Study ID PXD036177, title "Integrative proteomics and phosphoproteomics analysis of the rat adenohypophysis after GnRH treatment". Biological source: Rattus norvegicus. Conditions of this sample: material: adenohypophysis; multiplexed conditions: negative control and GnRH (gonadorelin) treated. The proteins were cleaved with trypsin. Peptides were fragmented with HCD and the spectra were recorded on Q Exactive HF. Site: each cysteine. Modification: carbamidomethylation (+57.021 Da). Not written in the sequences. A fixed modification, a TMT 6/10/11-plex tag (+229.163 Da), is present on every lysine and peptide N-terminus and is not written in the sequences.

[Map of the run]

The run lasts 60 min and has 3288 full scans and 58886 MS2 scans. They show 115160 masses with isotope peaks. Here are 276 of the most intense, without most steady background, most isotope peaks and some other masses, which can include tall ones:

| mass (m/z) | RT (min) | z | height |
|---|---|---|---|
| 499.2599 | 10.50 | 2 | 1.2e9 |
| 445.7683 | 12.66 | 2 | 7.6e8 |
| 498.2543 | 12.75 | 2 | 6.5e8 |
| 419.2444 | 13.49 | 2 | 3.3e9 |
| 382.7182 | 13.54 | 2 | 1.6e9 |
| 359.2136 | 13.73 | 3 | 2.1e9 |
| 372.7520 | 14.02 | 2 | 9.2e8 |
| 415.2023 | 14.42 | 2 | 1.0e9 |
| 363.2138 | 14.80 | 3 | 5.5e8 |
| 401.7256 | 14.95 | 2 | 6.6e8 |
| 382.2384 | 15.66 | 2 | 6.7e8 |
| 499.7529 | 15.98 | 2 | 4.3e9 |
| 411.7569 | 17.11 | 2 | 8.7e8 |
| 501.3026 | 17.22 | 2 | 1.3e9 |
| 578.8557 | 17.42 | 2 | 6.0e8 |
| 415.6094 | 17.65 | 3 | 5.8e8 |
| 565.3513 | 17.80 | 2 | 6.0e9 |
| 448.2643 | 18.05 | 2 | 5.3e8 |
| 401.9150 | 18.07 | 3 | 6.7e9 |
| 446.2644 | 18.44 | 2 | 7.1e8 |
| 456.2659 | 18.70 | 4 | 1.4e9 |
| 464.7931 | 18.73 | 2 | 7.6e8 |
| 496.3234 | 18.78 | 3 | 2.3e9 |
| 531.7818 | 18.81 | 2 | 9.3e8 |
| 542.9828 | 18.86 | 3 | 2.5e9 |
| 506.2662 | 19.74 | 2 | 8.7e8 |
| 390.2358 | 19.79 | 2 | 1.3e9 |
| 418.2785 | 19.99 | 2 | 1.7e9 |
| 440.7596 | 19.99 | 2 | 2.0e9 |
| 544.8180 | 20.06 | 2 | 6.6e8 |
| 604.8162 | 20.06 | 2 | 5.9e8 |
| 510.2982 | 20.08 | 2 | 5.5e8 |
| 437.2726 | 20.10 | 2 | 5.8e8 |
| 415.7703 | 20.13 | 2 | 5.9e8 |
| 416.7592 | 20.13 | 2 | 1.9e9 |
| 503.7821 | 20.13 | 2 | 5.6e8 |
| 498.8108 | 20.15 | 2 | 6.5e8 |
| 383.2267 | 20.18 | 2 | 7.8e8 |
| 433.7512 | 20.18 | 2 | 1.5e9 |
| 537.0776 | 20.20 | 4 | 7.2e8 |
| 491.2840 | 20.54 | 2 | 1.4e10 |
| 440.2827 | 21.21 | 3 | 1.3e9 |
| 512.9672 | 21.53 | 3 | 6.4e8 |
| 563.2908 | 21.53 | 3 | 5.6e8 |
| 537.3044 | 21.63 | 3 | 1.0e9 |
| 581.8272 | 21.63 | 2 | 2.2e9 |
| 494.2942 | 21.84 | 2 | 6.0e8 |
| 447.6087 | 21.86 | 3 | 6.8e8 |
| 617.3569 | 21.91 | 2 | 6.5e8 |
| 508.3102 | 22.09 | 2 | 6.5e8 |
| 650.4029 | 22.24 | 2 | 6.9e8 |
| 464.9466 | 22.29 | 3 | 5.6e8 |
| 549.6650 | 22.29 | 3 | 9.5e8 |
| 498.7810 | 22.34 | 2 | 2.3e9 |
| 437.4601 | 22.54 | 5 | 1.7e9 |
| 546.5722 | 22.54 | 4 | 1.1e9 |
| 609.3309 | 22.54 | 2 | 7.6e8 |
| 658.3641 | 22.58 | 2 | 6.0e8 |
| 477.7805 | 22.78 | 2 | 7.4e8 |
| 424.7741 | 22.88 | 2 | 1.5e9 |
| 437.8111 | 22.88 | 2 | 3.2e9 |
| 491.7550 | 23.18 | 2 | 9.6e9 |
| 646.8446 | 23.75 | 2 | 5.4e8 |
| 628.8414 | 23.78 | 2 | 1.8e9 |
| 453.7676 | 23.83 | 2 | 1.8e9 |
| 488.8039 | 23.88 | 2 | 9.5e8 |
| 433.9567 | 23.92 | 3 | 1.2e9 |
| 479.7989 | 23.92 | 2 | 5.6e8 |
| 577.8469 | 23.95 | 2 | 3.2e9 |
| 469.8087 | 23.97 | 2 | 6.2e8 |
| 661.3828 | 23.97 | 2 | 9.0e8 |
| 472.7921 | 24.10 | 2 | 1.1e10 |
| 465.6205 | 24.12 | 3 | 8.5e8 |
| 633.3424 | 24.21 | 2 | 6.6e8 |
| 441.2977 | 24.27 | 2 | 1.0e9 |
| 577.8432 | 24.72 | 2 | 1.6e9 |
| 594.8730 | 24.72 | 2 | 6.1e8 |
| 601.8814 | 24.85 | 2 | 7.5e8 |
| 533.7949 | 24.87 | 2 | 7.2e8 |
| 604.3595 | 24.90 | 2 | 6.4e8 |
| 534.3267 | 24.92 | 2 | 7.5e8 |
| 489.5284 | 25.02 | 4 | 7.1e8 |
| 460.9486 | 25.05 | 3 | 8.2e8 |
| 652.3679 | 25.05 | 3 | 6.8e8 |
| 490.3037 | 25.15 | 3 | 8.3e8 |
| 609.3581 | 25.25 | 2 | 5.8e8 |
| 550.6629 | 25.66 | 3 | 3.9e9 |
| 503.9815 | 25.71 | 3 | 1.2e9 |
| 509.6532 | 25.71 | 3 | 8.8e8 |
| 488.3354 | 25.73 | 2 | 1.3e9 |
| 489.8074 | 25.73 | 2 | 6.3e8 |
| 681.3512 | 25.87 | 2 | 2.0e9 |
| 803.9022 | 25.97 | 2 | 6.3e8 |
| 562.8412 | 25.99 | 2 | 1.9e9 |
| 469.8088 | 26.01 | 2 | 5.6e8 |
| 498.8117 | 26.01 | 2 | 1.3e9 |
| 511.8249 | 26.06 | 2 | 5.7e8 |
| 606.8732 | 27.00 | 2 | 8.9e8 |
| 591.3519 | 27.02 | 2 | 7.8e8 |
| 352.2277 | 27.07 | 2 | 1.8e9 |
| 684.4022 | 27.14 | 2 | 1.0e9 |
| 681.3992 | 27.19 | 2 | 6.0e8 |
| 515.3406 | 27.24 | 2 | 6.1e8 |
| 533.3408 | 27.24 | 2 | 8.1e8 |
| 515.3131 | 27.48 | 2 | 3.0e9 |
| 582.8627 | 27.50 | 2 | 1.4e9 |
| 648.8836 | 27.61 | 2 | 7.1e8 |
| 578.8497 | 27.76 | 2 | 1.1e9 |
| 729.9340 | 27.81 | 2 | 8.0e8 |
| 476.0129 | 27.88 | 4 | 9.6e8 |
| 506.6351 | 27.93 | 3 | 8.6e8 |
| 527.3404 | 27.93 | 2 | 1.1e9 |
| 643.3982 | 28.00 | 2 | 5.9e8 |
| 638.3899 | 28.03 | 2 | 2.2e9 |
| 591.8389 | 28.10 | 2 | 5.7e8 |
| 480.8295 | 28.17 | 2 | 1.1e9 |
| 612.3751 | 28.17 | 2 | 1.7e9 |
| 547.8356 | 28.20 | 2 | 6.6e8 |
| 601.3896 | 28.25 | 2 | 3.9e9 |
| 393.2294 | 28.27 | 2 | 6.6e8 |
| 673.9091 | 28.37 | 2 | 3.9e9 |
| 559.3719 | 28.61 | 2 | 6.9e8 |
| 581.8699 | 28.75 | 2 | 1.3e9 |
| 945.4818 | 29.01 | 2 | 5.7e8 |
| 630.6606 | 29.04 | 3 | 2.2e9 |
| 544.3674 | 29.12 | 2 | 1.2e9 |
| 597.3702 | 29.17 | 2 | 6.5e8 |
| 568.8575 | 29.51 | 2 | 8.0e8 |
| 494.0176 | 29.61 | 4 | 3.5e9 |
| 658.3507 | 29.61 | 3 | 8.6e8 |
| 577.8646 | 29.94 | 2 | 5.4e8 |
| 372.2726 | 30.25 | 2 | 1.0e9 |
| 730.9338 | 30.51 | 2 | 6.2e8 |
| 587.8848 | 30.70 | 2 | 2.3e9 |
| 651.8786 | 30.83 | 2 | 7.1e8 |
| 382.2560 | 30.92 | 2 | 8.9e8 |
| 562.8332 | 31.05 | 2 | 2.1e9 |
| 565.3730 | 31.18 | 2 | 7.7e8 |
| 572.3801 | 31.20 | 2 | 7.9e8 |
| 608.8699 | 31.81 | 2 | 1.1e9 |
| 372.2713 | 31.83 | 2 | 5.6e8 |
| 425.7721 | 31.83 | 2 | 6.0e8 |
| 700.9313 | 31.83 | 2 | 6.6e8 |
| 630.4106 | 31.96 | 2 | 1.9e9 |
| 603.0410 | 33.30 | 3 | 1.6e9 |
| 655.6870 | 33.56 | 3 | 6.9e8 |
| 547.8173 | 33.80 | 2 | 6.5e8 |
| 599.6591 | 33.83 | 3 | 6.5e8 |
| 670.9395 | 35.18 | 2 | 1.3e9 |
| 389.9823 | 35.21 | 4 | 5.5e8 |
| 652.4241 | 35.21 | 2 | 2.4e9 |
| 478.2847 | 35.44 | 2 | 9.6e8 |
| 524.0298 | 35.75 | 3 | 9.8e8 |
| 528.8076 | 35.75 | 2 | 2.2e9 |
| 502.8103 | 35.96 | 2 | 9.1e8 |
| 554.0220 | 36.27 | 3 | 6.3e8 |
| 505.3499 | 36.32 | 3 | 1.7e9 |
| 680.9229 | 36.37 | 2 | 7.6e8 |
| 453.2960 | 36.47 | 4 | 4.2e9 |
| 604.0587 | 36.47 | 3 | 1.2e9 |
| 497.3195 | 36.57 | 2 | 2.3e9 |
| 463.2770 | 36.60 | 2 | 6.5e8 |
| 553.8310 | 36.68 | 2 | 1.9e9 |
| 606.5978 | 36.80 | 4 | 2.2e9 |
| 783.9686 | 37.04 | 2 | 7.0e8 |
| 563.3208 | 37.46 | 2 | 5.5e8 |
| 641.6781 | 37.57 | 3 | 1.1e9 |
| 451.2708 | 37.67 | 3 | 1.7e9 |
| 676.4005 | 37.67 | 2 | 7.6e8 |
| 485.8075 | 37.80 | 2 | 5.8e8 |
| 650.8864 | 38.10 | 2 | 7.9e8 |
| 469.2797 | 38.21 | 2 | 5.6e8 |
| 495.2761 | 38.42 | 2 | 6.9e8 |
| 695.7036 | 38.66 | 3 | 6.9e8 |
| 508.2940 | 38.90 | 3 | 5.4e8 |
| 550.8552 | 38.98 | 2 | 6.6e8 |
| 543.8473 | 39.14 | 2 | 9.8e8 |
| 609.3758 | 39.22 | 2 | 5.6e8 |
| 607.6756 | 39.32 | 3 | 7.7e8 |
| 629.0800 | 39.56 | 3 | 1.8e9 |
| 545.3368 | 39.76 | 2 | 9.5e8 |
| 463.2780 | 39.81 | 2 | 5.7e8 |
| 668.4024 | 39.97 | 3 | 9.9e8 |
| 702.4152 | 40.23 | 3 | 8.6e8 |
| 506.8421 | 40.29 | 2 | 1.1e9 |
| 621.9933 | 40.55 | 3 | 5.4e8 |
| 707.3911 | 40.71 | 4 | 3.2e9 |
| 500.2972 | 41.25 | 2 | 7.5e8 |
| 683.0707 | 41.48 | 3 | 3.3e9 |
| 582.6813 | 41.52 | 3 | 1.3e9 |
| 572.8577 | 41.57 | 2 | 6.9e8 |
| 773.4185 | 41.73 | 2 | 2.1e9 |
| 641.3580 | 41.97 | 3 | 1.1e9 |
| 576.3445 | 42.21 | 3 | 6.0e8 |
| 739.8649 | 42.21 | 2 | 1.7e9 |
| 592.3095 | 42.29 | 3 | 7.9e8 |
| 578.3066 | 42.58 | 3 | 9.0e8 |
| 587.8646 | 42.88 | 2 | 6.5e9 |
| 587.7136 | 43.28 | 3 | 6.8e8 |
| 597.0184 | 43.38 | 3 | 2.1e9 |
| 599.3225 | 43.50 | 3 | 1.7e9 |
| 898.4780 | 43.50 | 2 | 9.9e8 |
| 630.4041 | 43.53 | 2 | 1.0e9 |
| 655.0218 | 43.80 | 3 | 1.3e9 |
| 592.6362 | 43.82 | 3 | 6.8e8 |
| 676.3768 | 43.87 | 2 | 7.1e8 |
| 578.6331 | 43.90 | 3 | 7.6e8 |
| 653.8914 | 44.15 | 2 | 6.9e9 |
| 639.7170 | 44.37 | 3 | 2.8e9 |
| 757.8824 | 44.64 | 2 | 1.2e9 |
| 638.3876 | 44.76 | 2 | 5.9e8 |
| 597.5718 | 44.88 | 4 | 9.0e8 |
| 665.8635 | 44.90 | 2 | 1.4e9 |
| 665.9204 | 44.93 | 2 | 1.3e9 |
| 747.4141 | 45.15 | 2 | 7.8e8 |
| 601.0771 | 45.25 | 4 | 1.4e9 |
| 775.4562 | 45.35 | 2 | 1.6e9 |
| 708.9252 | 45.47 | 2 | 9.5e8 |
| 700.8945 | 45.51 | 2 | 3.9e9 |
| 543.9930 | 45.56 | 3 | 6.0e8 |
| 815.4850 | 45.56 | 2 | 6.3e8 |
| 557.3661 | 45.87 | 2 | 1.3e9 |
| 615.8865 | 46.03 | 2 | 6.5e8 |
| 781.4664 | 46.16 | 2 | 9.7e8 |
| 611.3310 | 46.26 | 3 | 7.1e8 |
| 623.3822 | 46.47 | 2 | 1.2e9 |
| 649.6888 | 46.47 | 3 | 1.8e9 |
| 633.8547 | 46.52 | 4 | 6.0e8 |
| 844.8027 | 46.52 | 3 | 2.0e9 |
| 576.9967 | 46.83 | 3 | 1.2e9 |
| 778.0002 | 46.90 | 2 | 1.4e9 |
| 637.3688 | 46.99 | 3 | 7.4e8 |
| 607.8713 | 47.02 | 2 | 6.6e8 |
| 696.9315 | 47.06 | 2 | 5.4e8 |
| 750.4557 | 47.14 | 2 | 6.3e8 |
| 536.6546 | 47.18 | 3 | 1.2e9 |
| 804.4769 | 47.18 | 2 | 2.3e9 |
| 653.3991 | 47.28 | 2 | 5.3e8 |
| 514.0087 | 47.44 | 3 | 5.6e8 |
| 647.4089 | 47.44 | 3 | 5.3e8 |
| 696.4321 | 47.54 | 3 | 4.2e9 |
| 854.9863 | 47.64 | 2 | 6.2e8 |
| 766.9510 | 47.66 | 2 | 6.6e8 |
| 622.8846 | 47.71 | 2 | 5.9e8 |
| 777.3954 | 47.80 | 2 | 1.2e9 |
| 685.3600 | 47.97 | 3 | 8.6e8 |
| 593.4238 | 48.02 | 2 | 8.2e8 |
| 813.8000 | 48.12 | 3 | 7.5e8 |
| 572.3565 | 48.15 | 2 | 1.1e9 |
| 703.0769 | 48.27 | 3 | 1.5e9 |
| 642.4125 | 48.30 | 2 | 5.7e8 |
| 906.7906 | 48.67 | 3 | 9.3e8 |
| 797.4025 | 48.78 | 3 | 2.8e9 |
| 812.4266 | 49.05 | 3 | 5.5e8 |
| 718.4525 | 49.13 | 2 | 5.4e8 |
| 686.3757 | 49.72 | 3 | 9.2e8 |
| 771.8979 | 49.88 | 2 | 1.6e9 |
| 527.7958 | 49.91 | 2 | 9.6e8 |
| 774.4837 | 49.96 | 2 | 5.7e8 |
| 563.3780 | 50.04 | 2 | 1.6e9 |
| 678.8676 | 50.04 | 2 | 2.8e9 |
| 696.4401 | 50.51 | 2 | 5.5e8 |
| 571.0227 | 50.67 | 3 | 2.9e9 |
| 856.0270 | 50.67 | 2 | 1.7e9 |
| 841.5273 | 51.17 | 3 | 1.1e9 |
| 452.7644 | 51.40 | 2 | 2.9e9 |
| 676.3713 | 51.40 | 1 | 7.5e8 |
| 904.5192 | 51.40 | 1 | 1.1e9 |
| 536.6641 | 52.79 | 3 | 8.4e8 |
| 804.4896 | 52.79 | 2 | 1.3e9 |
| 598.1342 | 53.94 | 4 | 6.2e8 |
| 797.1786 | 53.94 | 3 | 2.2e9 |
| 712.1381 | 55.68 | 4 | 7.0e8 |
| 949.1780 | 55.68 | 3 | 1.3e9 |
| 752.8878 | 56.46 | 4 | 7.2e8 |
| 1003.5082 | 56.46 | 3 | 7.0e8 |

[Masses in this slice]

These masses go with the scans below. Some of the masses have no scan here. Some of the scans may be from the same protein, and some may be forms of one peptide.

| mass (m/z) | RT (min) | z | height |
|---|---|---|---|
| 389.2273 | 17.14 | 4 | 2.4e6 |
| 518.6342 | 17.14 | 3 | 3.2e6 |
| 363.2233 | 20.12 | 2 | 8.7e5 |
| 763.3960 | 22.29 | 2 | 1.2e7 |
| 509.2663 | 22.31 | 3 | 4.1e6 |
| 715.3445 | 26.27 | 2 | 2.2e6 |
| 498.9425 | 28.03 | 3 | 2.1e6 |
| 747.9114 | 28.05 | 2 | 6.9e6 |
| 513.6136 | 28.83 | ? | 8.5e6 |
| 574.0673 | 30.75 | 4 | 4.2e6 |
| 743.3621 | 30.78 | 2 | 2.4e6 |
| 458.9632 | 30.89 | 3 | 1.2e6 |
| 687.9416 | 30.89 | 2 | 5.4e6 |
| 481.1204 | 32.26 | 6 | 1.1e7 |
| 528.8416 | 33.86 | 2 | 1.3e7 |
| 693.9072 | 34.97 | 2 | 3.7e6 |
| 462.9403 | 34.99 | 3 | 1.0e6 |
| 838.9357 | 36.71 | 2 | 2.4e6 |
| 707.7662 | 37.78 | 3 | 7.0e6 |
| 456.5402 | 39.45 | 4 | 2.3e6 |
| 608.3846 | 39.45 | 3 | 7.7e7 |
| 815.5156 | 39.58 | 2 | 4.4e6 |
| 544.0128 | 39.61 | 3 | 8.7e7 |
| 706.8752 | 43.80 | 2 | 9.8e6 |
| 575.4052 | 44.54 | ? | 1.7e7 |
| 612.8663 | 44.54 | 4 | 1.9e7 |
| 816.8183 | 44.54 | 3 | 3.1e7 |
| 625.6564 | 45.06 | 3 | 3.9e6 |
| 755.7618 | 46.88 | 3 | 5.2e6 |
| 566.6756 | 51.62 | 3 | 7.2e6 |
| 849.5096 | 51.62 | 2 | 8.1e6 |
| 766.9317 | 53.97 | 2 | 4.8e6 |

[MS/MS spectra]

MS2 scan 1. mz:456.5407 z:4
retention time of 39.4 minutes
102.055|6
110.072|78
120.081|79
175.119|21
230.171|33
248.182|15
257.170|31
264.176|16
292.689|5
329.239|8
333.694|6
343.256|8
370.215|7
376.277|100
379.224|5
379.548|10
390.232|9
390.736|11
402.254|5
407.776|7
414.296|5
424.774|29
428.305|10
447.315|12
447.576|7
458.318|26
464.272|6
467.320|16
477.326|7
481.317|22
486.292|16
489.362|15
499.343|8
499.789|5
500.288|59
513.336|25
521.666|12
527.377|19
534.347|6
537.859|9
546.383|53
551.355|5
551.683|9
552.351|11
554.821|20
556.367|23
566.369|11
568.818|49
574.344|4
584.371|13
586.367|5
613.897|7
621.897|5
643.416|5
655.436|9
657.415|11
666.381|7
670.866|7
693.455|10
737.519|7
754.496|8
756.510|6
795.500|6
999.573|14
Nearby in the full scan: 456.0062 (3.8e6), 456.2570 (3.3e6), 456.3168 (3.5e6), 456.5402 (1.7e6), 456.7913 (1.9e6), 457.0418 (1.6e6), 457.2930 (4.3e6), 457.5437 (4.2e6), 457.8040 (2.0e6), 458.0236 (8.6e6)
Ion assignments: y1 +K at 376.28, y2 +T at 477.33, b3++ +KFN at 424.77, b4++ +I at 481.32, b5++ +L at 537.86, b6++ +G at 566.37, y3-NH3 at 574.34, Imm-F at 120.08, intact tag at 230.17
ID: KFNILGTNTK (prob. 0.99)

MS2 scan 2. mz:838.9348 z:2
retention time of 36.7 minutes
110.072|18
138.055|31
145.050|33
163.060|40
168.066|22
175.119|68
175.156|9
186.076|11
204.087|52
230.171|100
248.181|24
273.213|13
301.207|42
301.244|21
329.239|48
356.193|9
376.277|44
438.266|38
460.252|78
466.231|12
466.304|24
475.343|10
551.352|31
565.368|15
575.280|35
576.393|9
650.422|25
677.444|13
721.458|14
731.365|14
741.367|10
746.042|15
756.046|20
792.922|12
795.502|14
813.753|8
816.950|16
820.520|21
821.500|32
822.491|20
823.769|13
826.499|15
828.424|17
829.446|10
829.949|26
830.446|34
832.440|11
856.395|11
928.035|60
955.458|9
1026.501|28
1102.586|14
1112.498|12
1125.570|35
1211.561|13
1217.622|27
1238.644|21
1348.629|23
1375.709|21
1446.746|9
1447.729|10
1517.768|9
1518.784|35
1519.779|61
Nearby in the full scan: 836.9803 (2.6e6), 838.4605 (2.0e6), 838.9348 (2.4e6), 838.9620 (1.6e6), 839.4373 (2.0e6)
Ion assignments: y1 +R at 175.12, y4 +SPT at 460.25, y5 +D at 575.28, y9 at 1112.50, y10 +V at 1211.56, y11 +H at 1348.63, b1 +V at 329.24, b3 +HV at 565.37, b7 at 1102.59, b8 +D at 1217.62, y3-NH3 at 356.19, b5-H2O at 822.49, a1 at 301.24, Imm-H at 110.07, intact tag at 230.17
ID: VHVQFFDDSPTR (prob. 0.99)

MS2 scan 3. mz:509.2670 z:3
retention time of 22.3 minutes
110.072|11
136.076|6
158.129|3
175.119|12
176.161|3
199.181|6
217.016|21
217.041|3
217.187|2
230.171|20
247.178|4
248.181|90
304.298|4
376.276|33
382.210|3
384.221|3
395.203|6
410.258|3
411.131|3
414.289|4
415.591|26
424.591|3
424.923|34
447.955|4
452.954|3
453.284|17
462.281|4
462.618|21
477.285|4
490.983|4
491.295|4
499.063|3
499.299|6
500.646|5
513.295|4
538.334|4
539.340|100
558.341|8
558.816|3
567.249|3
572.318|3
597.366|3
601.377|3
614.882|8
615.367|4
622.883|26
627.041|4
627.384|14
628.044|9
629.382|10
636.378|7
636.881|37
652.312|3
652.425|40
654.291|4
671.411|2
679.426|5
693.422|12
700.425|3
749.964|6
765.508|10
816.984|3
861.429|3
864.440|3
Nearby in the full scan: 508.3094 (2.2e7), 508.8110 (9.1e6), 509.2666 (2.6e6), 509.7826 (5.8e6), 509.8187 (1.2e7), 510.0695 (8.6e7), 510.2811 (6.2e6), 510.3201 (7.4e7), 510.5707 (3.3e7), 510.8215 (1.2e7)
Ion assignments: y1 +R at 175.12, y3 +GY at 395.20, y5 +GD at 567.25, y6 +S at 654.29, b3 +LTN at 558.34, b4 +A at 629.38, b5 +A at 700.43, Imm-Y at 136.08, intact tag at 230.17
ID: LTNAAATSGDGYR (prob. 0.90)

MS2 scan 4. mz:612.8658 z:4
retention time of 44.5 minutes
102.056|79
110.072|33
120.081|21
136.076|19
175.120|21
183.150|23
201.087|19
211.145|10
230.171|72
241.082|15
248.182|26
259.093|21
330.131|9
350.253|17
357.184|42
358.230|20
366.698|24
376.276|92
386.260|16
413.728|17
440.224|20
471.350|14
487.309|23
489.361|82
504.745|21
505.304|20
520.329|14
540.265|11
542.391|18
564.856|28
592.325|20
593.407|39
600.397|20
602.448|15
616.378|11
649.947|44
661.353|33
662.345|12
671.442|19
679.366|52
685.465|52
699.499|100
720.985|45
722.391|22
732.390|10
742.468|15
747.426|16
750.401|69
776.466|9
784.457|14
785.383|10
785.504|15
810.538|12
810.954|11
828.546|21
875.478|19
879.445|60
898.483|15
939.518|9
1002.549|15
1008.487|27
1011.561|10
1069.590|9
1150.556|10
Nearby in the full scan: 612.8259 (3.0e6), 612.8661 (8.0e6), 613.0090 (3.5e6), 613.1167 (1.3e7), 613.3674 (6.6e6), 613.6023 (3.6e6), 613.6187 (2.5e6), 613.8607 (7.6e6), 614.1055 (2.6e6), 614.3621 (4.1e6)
Ion assignments: y1 +K at 376.28, y2 +I at 489.36, y3 +I at 602.45, y4 +P at 699.50, y4++ at 350.25, y5 +E at 828.55, y6++ +K at 593.41, y7++ +L at 649.95, y8++ +A at 685.47, y9++ +A at 720.99, y10++ +E at 785.50, b1 +Q at 358.23, b2 +F at 505.30, b3 +S at 592.33, b4 +S at 679.37, b5 +A at 750.40, b6 +E at 879.45, b7 +E at 1008.49, b9 +AA at 1150.56, b11++ +LK at 810.95, b12++ +E at 875.48, y2-H2O at 471.35, y5-H2O at 810.54, b4-H2O at 661.35, b5-H2O at 732.39, internal PI-CO at 183.15, internal AE at 201.09, internal PI at 211.15, internal EE-H2O at 241.08, internal EE at 259.09, internal AEE at 330.13, internal KE at 487.31, internal ALK at 542.39, internal LKE at 600.40, Imm-E at 102.06, Imm-F at 120.08, intact tag at 230.17
ID: QFSSAEEAALKEPIIK (prob. 0.99)

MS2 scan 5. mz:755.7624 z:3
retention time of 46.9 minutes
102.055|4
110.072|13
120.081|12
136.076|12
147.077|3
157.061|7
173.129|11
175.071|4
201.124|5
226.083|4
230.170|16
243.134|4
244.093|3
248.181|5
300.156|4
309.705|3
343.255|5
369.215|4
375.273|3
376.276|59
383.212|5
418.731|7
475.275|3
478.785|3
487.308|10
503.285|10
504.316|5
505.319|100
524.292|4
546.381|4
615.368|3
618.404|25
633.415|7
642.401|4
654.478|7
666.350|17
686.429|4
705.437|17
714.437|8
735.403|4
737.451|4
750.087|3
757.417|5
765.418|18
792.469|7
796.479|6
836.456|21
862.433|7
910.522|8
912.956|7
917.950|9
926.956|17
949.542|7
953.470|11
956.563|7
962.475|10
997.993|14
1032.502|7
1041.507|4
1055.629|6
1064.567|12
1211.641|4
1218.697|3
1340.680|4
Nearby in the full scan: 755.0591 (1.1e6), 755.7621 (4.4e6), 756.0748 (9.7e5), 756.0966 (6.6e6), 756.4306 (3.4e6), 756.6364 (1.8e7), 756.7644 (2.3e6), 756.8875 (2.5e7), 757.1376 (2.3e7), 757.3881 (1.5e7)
Ion assignments: y1 +K at 376.28, y3 +GI at 546.38, y4 +S at 633.42, y5 +Y at 796.48, y6 +N at 910.52, y7++ +H at 524.29, b4 at 615.37, b5 +V at 714.44, b7 +IE at 956.56, b8 +V at 1055.63, b9 +Y at 1218.70, b11++ +HN at 735.40, parent-NH3+++ at 750.09, Imm-E at 102.06, Imm-H at 110.07, Imm-Y at 136.08, intact tag at 230.17
ID: ALSNVIEVYHNYSGIK (prob. 0.98)

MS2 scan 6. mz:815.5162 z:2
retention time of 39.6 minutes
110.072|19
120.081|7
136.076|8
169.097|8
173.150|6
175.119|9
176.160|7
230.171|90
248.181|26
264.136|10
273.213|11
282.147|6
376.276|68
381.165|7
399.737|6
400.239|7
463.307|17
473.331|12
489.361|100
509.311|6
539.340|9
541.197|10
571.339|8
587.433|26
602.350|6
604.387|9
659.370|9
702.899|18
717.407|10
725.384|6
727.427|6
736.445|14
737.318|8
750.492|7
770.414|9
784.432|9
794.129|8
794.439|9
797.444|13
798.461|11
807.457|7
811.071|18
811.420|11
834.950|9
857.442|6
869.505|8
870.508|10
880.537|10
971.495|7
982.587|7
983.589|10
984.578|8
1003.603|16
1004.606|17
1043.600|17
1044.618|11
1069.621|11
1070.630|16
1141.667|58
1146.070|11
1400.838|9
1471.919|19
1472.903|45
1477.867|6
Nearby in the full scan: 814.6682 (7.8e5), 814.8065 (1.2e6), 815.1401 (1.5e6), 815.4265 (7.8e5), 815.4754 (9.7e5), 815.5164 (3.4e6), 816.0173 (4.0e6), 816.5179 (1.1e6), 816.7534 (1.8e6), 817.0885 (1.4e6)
Ion assignments: y1 +K at 376.28, y2 +L at 489.36, y3 +D at 604.39, y5 +YL at 880.54, y6 +Y at 1043.60, b1 +K at 587.43, b2 +Y at 750.49, b5 +YLD at 1141.67, b5++ at 571.34, Imm-Y at 136.08, intact tag at 230.17
ID: KYYLDLK (prob. 0.99)
Probably co-isolated: LQQQAALSPTTAPAVSSVSK/3 at m/z 814.81, with y2 at 463.31, b4 at 727.43, y5 at 736.45, b6 at 869.51, b7 at 982.59, y8 at 1003.60, b8 at 1069.62

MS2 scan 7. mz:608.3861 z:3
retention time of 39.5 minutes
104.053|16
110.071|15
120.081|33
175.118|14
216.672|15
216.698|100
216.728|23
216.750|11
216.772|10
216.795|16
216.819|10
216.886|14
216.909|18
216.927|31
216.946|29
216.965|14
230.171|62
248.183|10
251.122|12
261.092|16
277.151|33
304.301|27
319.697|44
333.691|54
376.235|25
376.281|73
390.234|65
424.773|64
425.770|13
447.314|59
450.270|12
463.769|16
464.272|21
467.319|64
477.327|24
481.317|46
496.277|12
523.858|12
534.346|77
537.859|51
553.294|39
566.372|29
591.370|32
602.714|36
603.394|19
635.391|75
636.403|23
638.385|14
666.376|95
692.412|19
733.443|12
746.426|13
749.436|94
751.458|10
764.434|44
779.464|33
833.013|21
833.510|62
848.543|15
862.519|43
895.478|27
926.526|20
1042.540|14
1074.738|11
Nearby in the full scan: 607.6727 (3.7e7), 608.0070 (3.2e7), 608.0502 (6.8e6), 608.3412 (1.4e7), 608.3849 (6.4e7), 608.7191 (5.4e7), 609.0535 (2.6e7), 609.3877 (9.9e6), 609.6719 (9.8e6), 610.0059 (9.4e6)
Same neutral mass as scan 1, in a different charge state and at about the same time. The peaks in common include that scan's b3++, b4++, b5++, b6++, y1 and y2.
Ion assignments: y1 +K at 376.28, y2 +T at 477.33, y3 +N at 591.37, y4 +T at 692.41, y5 +G at 749.44, y6 +L at 862.52, b3 +KFN at 848.54, b3++ at 424.77, b4++ +I at 481.32, b5++ +L at 537.86, b6++ +G at 566.37, parent-NH3+++ at 602.71, Imm-F at 120.08, intact tag at 230.17
ID: KFNILGTNTK (prob. 0.99)
Probably co-isolated: EHGLIFMETSAK/3 at m/z 607.67, with y2 at 447.31, b2 at 496.28, y3 at 534.35, b3 at 553.29, y4 at 635.39, b4 at 666.38, y5 at 764.43, b5 at 779.46, y6 at 895.48

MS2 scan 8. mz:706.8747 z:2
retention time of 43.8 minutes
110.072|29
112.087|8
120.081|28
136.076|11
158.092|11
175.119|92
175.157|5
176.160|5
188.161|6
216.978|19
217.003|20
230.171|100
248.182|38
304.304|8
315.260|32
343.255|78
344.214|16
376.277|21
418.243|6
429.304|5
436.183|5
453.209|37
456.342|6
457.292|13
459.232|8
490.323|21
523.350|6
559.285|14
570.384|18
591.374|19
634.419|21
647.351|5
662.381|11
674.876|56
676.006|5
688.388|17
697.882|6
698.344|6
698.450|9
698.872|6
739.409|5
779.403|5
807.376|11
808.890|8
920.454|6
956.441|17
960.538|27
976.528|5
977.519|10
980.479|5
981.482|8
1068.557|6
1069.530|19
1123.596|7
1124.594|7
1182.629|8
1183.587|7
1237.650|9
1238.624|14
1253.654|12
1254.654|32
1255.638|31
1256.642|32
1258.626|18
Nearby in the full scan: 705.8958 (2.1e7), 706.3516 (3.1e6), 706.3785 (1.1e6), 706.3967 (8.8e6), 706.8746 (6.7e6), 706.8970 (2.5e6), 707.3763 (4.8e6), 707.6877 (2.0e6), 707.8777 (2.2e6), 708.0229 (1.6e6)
Ion assignments: y1 +R at 175.12, y3 +YD at 453.21, y7 at 956.44, y8 +L at 1069.53, b1 +N at 344.21, b2 +L at 457.29, b3 +L at 570.38, b4 +Q at 698.45, b6 +FD at 960.54, b7 +Y at 1123.60, b8 +D at 1238.62, y1-NH3 at 158.09, y3-NH3 at 436.18, a2 at 429.30, Imm-R-NH3 at 112.09, Imm-F at 120.08, Imm-Y at 136.08, intact tag at 230.17, b7 iso1 at 1124.59
ID: NLLQFDYDR (prob. 0.99)

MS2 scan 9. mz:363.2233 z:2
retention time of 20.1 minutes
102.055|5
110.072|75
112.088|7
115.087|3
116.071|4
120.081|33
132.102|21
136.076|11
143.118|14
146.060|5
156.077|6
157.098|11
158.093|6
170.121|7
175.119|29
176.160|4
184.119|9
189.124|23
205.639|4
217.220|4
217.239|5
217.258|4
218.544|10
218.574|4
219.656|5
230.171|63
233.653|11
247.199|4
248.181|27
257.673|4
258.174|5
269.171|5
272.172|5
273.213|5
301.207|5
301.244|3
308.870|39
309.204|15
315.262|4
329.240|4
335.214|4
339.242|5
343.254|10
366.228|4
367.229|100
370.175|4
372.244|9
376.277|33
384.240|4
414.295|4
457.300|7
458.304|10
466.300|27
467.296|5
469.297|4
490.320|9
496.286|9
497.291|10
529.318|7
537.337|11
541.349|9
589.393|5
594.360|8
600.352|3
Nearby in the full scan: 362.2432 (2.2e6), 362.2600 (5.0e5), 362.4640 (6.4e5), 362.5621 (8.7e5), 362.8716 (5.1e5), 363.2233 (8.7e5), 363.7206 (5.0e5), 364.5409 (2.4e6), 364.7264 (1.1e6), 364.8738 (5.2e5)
Ion assignments: none
ID: unknown

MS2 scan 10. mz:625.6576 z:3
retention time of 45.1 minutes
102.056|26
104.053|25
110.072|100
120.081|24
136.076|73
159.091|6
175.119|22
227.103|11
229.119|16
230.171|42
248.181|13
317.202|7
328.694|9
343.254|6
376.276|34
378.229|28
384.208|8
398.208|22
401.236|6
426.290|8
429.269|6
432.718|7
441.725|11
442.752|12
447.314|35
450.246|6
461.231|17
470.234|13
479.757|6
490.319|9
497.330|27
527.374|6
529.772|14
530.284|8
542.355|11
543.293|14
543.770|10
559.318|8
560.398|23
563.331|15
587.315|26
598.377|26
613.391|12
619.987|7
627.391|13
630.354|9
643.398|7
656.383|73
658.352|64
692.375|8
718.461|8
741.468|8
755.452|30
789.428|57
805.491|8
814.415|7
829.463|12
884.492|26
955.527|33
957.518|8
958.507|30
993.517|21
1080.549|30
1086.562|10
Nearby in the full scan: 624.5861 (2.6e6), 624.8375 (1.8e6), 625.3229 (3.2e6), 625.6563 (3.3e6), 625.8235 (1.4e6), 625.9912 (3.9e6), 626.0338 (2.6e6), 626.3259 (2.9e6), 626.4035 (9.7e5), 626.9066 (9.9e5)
Ion assignments: y1 +R at 175.12, y4 +AFG at 450.25, y5 +I at 563.33, y6 +E at 692.38, y7 +P at 789.43, y9 +GF at 993.52, y10 +S at 1080.55, b2 +GN at 401.24, b3 +W at 587.32, b4 +A at 658.35, b5++ +H at 398.21, b6++ +S at 441.73, b7++ +G at 470.23, b8++ +F at 543.77, b2-NH3 at 384.21, b6-H2O++ at 432.72, b7-H2O++ at 461.23, a3 at 559.32, a4 at 630.35, parent-NH3+++ at 619.99, Imm-E at 102.06, Imm-H at 110.07, Imm-F at 120.08, Imm-W at 159.09, intact tag at 230.17
ID: GNWAHSGFPEIAFGR (prob. 0.99)

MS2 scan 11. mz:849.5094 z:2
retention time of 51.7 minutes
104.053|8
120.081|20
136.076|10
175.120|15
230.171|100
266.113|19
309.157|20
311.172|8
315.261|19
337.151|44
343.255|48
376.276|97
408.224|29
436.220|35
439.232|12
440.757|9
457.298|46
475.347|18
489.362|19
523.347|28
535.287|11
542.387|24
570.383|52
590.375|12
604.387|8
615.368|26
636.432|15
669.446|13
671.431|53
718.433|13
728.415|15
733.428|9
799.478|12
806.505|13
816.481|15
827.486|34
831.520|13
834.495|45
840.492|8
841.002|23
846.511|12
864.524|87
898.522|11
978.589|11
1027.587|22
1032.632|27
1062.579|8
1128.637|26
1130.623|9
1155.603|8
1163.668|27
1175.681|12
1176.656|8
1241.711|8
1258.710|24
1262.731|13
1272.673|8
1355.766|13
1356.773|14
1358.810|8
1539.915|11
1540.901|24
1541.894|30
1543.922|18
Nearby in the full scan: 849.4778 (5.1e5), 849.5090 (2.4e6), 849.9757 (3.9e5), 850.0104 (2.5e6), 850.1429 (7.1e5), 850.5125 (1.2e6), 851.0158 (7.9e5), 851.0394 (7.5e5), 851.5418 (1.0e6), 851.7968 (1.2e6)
Ion assignments: y1 +K at 376.28, y2 +F at 523.35, y3 +L at 636.43, y5 +PM at 864.52, y6 +Y at 1027.59, y7 +T at 1128.64, y8 +I at 1241.71, y9 +N at 1355.77, b1 +L at 343.26, b2 +N at 457.30, b3 +I at 570.38, b4 +T at 671.43, b5 +Y at 834.50, b7 +PM at 1062.58, b8 +L at 1175.68, b5-H2O at 816.48, a1 at 315.26, a3 at 542.39, a5 at 806.51, parent-NH3++ at 841.00, Imm-M at 104.05, Imm-F at 120.08, Imm-Y at 136.08, intact tag at 230.17, y9 iso1 at 1356.77
ID: LNITYPMLFK (prob. 0.99)

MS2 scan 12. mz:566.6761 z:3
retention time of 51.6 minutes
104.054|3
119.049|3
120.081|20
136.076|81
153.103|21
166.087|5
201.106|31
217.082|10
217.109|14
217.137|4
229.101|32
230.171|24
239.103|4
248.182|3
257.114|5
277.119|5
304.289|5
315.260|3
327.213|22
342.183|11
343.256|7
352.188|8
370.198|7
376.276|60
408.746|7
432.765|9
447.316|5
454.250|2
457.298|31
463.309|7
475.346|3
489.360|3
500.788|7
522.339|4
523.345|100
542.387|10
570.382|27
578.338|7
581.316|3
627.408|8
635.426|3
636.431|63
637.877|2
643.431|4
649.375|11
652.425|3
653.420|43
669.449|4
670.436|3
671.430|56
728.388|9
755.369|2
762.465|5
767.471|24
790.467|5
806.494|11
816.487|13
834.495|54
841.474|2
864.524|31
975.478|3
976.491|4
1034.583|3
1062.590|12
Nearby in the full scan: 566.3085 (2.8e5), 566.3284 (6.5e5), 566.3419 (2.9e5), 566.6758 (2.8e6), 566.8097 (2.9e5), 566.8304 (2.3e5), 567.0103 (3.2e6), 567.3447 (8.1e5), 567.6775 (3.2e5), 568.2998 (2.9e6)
Same neutral mass as scan 11, in a different charge state and at about the same time. Shared peaks include that scan's b3, b4, b5, b7, y1, y2, y3 and y5.
Ion assignments: y1 +K at 376.28, y2 +F at 523.35, y3 +L at 636.43, y4 +M at 767.47, y5 +P at 864.52, y5++ at 432.77, b1 +L at 343.26, b2 +N at 457.30, b3 +I at 570.38, b4 +T at 671.43, b5 +Y at 834.50, b7 +PM at 1062.59, b4-H2O at 653.42, b5-H2O at 816.49, a1 at 315.26, a3 at 542.39, internal PM-CO at 201.11, internal PM at 229.10, internal PML at 342.18, Imm-M at 104.05, Imm-F at 120.08, Imm-Y at 136.08, intact tag at 230.17
ID: LNITYPMLFK (prob. 0.99)

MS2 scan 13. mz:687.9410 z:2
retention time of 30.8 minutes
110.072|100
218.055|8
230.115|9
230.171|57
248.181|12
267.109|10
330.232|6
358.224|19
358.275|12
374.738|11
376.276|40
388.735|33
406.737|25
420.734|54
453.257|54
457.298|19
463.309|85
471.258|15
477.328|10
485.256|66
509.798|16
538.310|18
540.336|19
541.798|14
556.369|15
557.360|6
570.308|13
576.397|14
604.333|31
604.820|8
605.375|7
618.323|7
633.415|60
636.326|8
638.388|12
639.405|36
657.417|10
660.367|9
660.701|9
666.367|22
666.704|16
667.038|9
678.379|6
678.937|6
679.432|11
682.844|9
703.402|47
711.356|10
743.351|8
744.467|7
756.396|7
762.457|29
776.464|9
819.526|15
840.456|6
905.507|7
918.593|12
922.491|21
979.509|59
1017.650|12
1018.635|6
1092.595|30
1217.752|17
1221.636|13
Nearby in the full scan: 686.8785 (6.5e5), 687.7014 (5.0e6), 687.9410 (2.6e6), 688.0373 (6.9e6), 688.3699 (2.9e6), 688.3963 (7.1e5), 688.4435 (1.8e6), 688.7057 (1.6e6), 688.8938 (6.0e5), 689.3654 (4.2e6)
Ion assignments: y1 +K at 376.28, y2 +T at 477.33, y3 +Q at 605.38, y5 +TL at 819.53, y6 +V at 918.59, y7 +V at 1017.65, b1 +Q at 358.22, b2 +V at 457.30, b3 +V at 556.37, b4 +T at 657.42, b4-H2O at 639.41, a1 at 330.23, parent-H2O++ at 678.94, parent-NH3++ at 679.43, intact tag at 230.17
ID: QVVTLQTK (prob. 0.99)

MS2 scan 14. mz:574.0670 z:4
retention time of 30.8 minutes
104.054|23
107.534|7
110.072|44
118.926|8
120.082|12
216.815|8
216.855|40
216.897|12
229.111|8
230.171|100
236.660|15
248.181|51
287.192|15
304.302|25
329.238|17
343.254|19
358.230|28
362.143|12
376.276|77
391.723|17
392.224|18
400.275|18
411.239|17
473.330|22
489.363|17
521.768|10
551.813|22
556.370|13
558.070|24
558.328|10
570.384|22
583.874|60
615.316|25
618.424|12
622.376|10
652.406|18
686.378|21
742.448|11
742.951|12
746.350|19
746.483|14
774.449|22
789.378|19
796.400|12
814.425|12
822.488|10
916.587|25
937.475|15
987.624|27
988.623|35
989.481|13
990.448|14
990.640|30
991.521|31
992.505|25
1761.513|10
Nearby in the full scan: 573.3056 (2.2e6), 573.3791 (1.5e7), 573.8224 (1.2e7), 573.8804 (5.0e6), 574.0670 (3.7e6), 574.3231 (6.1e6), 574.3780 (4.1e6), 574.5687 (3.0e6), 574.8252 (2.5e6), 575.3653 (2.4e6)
Ion assignments: y1 +K at 376.28, y2 +I at 489.36, y8++ at 583.87, y9++ +H at 652.41, y11++ +PM[Oxidation] at 774.45, b1 +Q at 358.23, b3 +PC at 615.32, b4 +M at 746.35, b6 +PM[Oxidation] at 990.45, y11-CH4SO++ at 742.45, parent-CH4SO++++ at 558.07, Imm-M at 104.05, Imm-H at 110.07, intact tag at 230.17, y11-CH4SO++ iso1 at 742.95
ID: QPCMPM[Oxidation]HPDRPLVIK (prob. 0.98)

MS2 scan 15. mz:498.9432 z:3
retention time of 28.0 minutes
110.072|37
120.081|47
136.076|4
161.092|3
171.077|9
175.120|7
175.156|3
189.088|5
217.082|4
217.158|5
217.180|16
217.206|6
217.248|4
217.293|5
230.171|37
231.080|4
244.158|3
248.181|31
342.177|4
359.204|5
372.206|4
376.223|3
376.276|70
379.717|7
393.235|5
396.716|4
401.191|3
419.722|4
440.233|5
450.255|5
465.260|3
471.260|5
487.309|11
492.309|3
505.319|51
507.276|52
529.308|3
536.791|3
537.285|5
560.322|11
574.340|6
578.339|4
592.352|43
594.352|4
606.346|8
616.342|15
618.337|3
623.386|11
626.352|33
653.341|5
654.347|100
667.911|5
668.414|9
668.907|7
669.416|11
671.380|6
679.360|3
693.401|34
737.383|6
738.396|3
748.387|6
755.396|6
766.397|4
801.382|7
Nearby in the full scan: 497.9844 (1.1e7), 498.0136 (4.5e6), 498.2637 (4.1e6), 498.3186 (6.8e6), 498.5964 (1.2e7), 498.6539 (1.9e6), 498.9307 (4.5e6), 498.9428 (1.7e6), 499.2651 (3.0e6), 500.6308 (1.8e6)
Ion assignments: y1 +R at 175.12, y3 +PS at 359.20, y5 +GI at 529.31, y6 +S at 616.34, b1 +Y at 393.24, b4 +ASQ at 679.36, b5 +S at 766.40, y3-NH3 at 342.18, y10-H2O++ at 507.28, b5-H2O at 748.39, a5 at 738.40, Imm-Y at 136.08, intact tag at 230.17
ID: YASQSISGIPSR (prob. 0.90)

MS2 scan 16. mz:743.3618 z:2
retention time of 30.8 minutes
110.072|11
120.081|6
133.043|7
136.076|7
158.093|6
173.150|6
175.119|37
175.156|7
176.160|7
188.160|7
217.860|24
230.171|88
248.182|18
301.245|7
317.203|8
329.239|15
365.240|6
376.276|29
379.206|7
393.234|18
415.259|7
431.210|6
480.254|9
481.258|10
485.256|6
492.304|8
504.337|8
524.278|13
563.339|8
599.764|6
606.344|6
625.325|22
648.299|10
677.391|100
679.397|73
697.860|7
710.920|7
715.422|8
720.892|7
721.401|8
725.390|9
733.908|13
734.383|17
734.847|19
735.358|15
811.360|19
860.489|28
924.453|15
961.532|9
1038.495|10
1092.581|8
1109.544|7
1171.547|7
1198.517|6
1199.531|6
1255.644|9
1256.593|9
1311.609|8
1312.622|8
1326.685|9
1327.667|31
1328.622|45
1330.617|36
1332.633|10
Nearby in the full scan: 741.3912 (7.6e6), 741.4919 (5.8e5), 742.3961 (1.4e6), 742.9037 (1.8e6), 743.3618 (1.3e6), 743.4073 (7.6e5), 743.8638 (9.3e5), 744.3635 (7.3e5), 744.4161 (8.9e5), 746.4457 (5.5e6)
Ion assignments: y1 +R at 175.12, y9 at 1199.53, b4 at 648.30, b5 +Y at 811.36, b6 +L at 924.45, b7 +N at 1038.50, b8 +C at 1198.52, b9 +L at 1311.61, y1-NH3 at 158.09, y3-NH3 at 431.21, parent-NH3++ at 734.85, Imm-C(cam) at 133.04, Imm-Y at 136.08, intact tag at 230.17, b9 iso1 at 1312.62
ID: GNCSYLNCLR (prob. 0.90)

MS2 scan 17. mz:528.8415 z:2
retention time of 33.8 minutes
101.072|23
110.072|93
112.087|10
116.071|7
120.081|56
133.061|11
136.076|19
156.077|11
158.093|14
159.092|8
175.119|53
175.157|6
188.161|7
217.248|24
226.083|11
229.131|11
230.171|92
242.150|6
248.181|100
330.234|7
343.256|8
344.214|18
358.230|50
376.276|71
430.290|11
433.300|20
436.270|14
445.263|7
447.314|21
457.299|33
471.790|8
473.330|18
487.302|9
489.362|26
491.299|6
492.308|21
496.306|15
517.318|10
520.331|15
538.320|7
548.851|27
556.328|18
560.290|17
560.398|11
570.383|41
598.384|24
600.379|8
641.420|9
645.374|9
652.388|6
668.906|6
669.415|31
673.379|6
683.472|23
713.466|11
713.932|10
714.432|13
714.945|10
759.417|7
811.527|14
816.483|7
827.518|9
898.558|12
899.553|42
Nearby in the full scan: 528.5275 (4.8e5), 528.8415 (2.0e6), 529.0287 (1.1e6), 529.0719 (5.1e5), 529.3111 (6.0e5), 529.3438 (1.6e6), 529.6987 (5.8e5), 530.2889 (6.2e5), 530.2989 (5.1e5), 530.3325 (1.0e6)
Ion assignments: y1 +R at 175.12, y4 +LQA at 487.30, y5 +L at 600.38, y6 +L at 713.47, b1 +N at 344.21, b2 +L at 457.30, b3 +L at 570.38, b4 +L at 683.47, b5 +Q at 811.53, y1-NH3 at 158.09, y2-NH3 at 229.13, parent-NH3++ at 520.33, Imm-Q at 101.07, Imm-R-NH3 at 112.09, intact tag at 230.17
ID: NLLLQAR (prob. 0.98)

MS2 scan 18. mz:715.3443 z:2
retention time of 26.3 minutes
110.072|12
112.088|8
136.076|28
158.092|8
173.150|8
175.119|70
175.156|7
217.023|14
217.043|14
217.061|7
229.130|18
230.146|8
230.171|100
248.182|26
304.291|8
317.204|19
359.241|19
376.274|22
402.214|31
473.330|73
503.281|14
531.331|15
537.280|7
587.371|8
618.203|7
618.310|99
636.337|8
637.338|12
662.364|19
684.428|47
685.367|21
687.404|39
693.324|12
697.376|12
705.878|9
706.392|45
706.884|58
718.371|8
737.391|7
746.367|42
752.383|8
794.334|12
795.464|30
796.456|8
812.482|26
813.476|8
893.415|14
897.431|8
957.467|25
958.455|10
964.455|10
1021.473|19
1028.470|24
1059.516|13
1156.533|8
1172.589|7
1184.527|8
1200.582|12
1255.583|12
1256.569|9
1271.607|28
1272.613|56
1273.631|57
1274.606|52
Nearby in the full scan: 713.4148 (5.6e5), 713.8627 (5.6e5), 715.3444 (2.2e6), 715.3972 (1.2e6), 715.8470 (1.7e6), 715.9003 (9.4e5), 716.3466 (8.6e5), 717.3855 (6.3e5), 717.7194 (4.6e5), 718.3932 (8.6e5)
Ion assignments: y1 +R at 175.12, y5 at 537.28, y6 +V at 636.34, y7 +T at 737.39, y8 +C at 897.43, y9 +M at 1028.47, b2 +GD at 402.21, b5 +MCT at 794.33, b6 +V at 893.42, b7 +A at 964.46, b8 +G at 1021.47, b9 +Y at 1184.53, b10 +A at 1255.58, y1-NH3 at 158.09, y2-NH3 at 229.13, a9 at 1156.53, Imm-R-NH3 at 112.09, Imm-Y at 136.08, intact tag at 230.17
ID: GDMCTVAGYAR (prob. 0.99)

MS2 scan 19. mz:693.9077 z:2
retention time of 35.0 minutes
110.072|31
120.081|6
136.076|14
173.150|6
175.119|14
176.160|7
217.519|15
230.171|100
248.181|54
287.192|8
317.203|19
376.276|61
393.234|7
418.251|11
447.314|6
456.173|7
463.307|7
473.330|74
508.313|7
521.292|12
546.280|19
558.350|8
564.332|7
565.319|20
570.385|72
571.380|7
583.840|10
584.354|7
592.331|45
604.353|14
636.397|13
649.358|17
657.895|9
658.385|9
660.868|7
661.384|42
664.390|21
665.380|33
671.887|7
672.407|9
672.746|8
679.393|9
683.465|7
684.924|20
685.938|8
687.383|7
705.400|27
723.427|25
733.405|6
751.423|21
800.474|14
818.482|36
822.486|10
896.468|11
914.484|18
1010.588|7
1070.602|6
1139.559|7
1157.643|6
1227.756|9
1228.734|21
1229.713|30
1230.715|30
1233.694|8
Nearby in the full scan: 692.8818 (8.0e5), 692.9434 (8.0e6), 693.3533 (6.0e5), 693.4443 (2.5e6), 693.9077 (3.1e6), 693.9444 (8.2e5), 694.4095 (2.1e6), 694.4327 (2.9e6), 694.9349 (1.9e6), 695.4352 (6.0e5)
Ion assignments: y1 +K at 376.28, y2 +P at 473.33, y3 +Y at 636.40, y4 +S at 723.43, y5 +V at 822.49, y7 +TF at 1070.60, b1 +S at 317.20, b2 +T at 418.25, b3 +F at 565.32, b4 +V at 664.39, b5 +S at 751.42, b6 +Y at 914.48, b5-H2O at 733.41, b6-H2O at 896.47, Imm-F at 120.08, Imm-Y at 136.08, intact tag at 230.17
ID: STFVSYPK (prob. 0.99)

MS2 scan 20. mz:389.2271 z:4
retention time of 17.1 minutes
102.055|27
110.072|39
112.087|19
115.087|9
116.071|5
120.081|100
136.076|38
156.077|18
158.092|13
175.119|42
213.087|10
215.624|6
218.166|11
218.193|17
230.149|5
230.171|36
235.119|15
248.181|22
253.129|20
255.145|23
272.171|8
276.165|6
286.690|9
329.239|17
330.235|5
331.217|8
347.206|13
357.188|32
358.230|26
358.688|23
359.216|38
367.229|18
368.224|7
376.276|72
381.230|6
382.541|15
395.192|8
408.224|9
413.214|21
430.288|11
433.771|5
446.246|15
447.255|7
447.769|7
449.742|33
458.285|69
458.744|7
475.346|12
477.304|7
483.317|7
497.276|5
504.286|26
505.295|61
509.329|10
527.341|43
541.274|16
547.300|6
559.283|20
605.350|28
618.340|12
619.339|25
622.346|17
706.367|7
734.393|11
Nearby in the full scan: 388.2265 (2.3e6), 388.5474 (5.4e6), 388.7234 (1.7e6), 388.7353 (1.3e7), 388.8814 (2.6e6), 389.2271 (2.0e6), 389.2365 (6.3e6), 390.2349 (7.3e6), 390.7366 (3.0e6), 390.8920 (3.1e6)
Ion assignments: y1 +K at 376.28, y2 +V at 475.35, b1 +H at 367.23, b2 +H at 504.29, b4++ +PD at 358.69, b5++ +V at 408.22, b6++ +T at 458.74, b6-H2O++ at 449.74, Imm-H at 110.07, Imm-Y at 136.08, intact tag at 230.17
ID: HHPDVTYVK (prob. 0.99)

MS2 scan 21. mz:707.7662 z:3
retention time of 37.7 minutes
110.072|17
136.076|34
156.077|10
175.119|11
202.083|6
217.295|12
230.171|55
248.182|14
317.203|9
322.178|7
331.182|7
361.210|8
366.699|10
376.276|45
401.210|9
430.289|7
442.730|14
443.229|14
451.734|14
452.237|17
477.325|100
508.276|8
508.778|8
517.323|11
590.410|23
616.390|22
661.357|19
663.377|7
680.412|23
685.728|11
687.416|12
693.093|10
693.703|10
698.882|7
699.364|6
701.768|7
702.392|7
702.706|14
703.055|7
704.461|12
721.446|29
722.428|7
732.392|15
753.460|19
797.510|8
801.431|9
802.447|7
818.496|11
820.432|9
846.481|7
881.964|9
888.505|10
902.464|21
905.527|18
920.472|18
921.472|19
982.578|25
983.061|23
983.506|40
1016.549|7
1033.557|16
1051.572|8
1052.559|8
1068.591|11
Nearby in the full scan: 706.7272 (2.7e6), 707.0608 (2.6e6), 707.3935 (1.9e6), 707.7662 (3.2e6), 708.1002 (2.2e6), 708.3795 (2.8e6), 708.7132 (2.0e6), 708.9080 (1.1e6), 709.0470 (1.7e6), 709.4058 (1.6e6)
Ion assignments: y1 +R at 175.12, y6 at 680.41, y13++ at 753.46, b1 +S at 317.20, b2 +L at 430.29, b3 +S at 517.32, b4 +V at 616.39, b11++ at 721.45, b13++ +PP at 818.50, y6-NH3 at 663.38, parent-H2O+++ at 701.77, intact tag at 230.17
ID: SLSVPAAGTAKPPTLPR (prob. 0.90)

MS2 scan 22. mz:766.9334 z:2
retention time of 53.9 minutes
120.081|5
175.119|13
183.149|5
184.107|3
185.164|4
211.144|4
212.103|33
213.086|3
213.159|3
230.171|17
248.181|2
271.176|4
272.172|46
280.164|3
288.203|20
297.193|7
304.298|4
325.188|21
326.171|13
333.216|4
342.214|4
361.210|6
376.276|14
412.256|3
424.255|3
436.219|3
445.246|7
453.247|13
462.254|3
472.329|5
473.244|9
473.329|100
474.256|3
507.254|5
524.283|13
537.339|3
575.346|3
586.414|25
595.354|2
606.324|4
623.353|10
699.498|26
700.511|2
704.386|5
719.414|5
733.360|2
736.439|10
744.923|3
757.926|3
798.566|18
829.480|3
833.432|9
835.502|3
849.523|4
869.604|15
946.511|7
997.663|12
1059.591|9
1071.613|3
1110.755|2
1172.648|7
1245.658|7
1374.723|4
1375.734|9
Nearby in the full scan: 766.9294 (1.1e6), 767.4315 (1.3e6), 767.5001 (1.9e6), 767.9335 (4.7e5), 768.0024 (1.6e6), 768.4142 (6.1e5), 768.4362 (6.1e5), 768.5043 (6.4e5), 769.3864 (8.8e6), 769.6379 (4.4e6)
Ion assignments: y1 +R at 175.12, y2 +I at 288.20, y7 at 829.48, y9 +LE at 1071.61, y10 +T at 1172.65, b1 +M at 361.21, b2 +T at 462.25, b3 +L at 575.35, b4 +E at 704.39, b5 +E at 833.43, b6 +L at 946.51, b7 +L at 1059.59, b9 +GE at 1245.66, y2-NH3 at 271.18, y6-NH3++ at 342.21, a1 at 333.22, parent-H2O++ at 757.93, intact tag at 230.17
ID: MTLEELLGEIR (prob. 0.99)

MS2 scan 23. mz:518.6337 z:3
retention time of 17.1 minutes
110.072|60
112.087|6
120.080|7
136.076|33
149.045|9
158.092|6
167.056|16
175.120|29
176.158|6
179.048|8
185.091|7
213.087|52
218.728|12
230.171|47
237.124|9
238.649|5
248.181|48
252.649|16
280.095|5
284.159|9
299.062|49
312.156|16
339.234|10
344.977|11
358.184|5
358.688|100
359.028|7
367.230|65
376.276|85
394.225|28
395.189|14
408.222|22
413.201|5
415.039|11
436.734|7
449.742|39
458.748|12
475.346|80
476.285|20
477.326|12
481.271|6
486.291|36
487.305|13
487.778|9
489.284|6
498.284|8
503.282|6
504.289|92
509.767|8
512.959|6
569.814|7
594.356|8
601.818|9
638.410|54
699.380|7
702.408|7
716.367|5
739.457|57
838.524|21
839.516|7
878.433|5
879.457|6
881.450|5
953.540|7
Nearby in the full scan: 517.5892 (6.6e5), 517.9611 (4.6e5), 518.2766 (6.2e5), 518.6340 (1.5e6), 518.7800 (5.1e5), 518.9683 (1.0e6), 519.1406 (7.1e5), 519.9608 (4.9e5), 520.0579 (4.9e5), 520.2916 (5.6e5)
Same neutral mass as scan 20, at another charge and at about the same time. Recurring here: that scan's b1, b2, b4++, b5++, b6++, y1 and y2.
Ion assignments: y1 +K at 376.28, y2 +V at 475.35, y3 +Y at 638.41, y4 +T at 739.46, y5 +V at 838.52, b1 +H at 367.23, b2 +H at 504.29, b2++ at 252.65, b4 +PD at 716.37, b4++ at 358.69, b5++ +V at 408.22, b6++ +T at 458.75, b6-H2O++ at 449.74, a1 at 339.23, parent-NH3+++ at 512.96, internal PD-CO at 185.09, internal PD at 213.09, internal PDV at 312.16, internal PDVT at 413.20, Imm-H at 110.07, Imm-Y at 136.08, intact tag at 230.17
ID: HHPDVTYVK (prob. 0.99)

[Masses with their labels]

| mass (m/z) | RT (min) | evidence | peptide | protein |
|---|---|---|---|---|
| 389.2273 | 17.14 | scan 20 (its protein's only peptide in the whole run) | HHPDVTYVK | Slc4a2 (rests on one peptide) |
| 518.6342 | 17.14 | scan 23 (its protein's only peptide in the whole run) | HHPDVTYVK | Slc4a2 (rests on one peptide) |
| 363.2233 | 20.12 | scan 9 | unlabelled | - |
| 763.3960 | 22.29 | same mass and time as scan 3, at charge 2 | LTNAAATSGDGYR | P3h1 |
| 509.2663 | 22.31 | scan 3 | LTNAAATSGDGYR | P3h1 |
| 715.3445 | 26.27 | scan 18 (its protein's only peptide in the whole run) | GDMCTVAGYAR | Fstl4 (rests on one peptide) |
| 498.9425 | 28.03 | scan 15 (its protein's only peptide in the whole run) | YASQSISGIPSR | Igkv5-45l1 (rests on one peptide) |
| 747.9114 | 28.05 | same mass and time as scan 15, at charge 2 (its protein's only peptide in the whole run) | YASQSISGIPSR | Igkv5-45l1 (rests on one peptide) |
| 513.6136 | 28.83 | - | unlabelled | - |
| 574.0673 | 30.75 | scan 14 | QPCMPM[Oxidation]HPDRPLVIK | Stat3 |
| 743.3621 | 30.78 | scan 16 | GNCSYLNCLR | Zc3hav1 |
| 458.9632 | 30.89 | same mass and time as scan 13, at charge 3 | QVVTLQTK | Msh6 |
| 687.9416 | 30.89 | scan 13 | QVVTLQTK | Msh6 |
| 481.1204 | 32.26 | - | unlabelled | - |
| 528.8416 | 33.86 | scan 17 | NLLLQAR | Srd5a3 |
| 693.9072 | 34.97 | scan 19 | STFVSYPK | Srd5a3 |
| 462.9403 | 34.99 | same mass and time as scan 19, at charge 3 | STFVSYPK | Srd5a3 |
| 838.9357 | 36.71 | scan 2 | VHVQFFDDSPTR | Msh6 |
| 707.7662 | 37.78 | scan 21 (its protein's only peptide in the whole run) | SLSVPAAGTAKPPTLPR | Tsc2 (rests on one peptide) |
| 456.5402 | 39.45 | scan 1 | KFNILGTNTK | Stat3 |
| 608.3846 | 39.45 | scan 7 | KFNILGTNTK | Stat3 |
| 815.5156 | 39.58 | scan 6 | KYYLDLK | Purb |
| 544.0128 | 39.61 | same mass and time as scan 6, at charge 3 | KYYLDLK | Purb |
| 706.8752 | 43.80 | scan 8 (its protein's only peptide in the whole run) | NLLQFDYDR | Frem1 (rests on one peptide) |
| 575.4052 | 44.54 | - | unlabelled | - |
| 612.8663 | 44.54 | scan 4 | QFSSAEEAALKEPIIK | Mccc2 |
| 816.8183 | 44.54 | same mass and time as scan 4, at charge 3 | QFSSAEEAALKEPIIK | Mccc2 |
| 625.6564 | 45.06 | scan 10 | GNWAHSGFPEIAFGR | Msh6 |
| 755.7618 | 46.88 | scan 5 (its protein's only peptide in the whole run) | ALSNVIEVYHNYSGIK | S100a8 (rests on one peptide) |
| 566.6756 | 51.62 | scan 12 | LNITYPMLFK | Ufd1 |
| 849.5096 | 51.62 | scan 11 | LNITYPMLFK | Ufd1 |
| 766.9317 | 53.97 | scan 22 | MTLEELLGEIR | Zc3hav1 |

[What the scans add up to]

- Scans 1, 7 and 14: 2 peptides of Signal transducer and activator of transcription 3 (Stat3, P52631). These scans cover residues 326-340 and 383-392 of its 770 residues.
- Scans 2, 10 and 13: 3 peptides of DNA mismatch repair protein (Msh6, D4A0U9). These scans cover residues 207-218, 536-550 and 969-976 of its 1441 residues.
- Scans 16 and 22: 2 peptides of Zinc finger CCCH-type antiviral protein 1 (Zc3hav1, Q8K3Y6). These scans cover residues 21-31 and 180-189 of its 776 residues.
- Scans 17 and 19: 2 peptides of Polyprenal reductase (Srd5a3, Q5RJM1). These scans cover residues 206-212 and 313-320 of its 330 residues.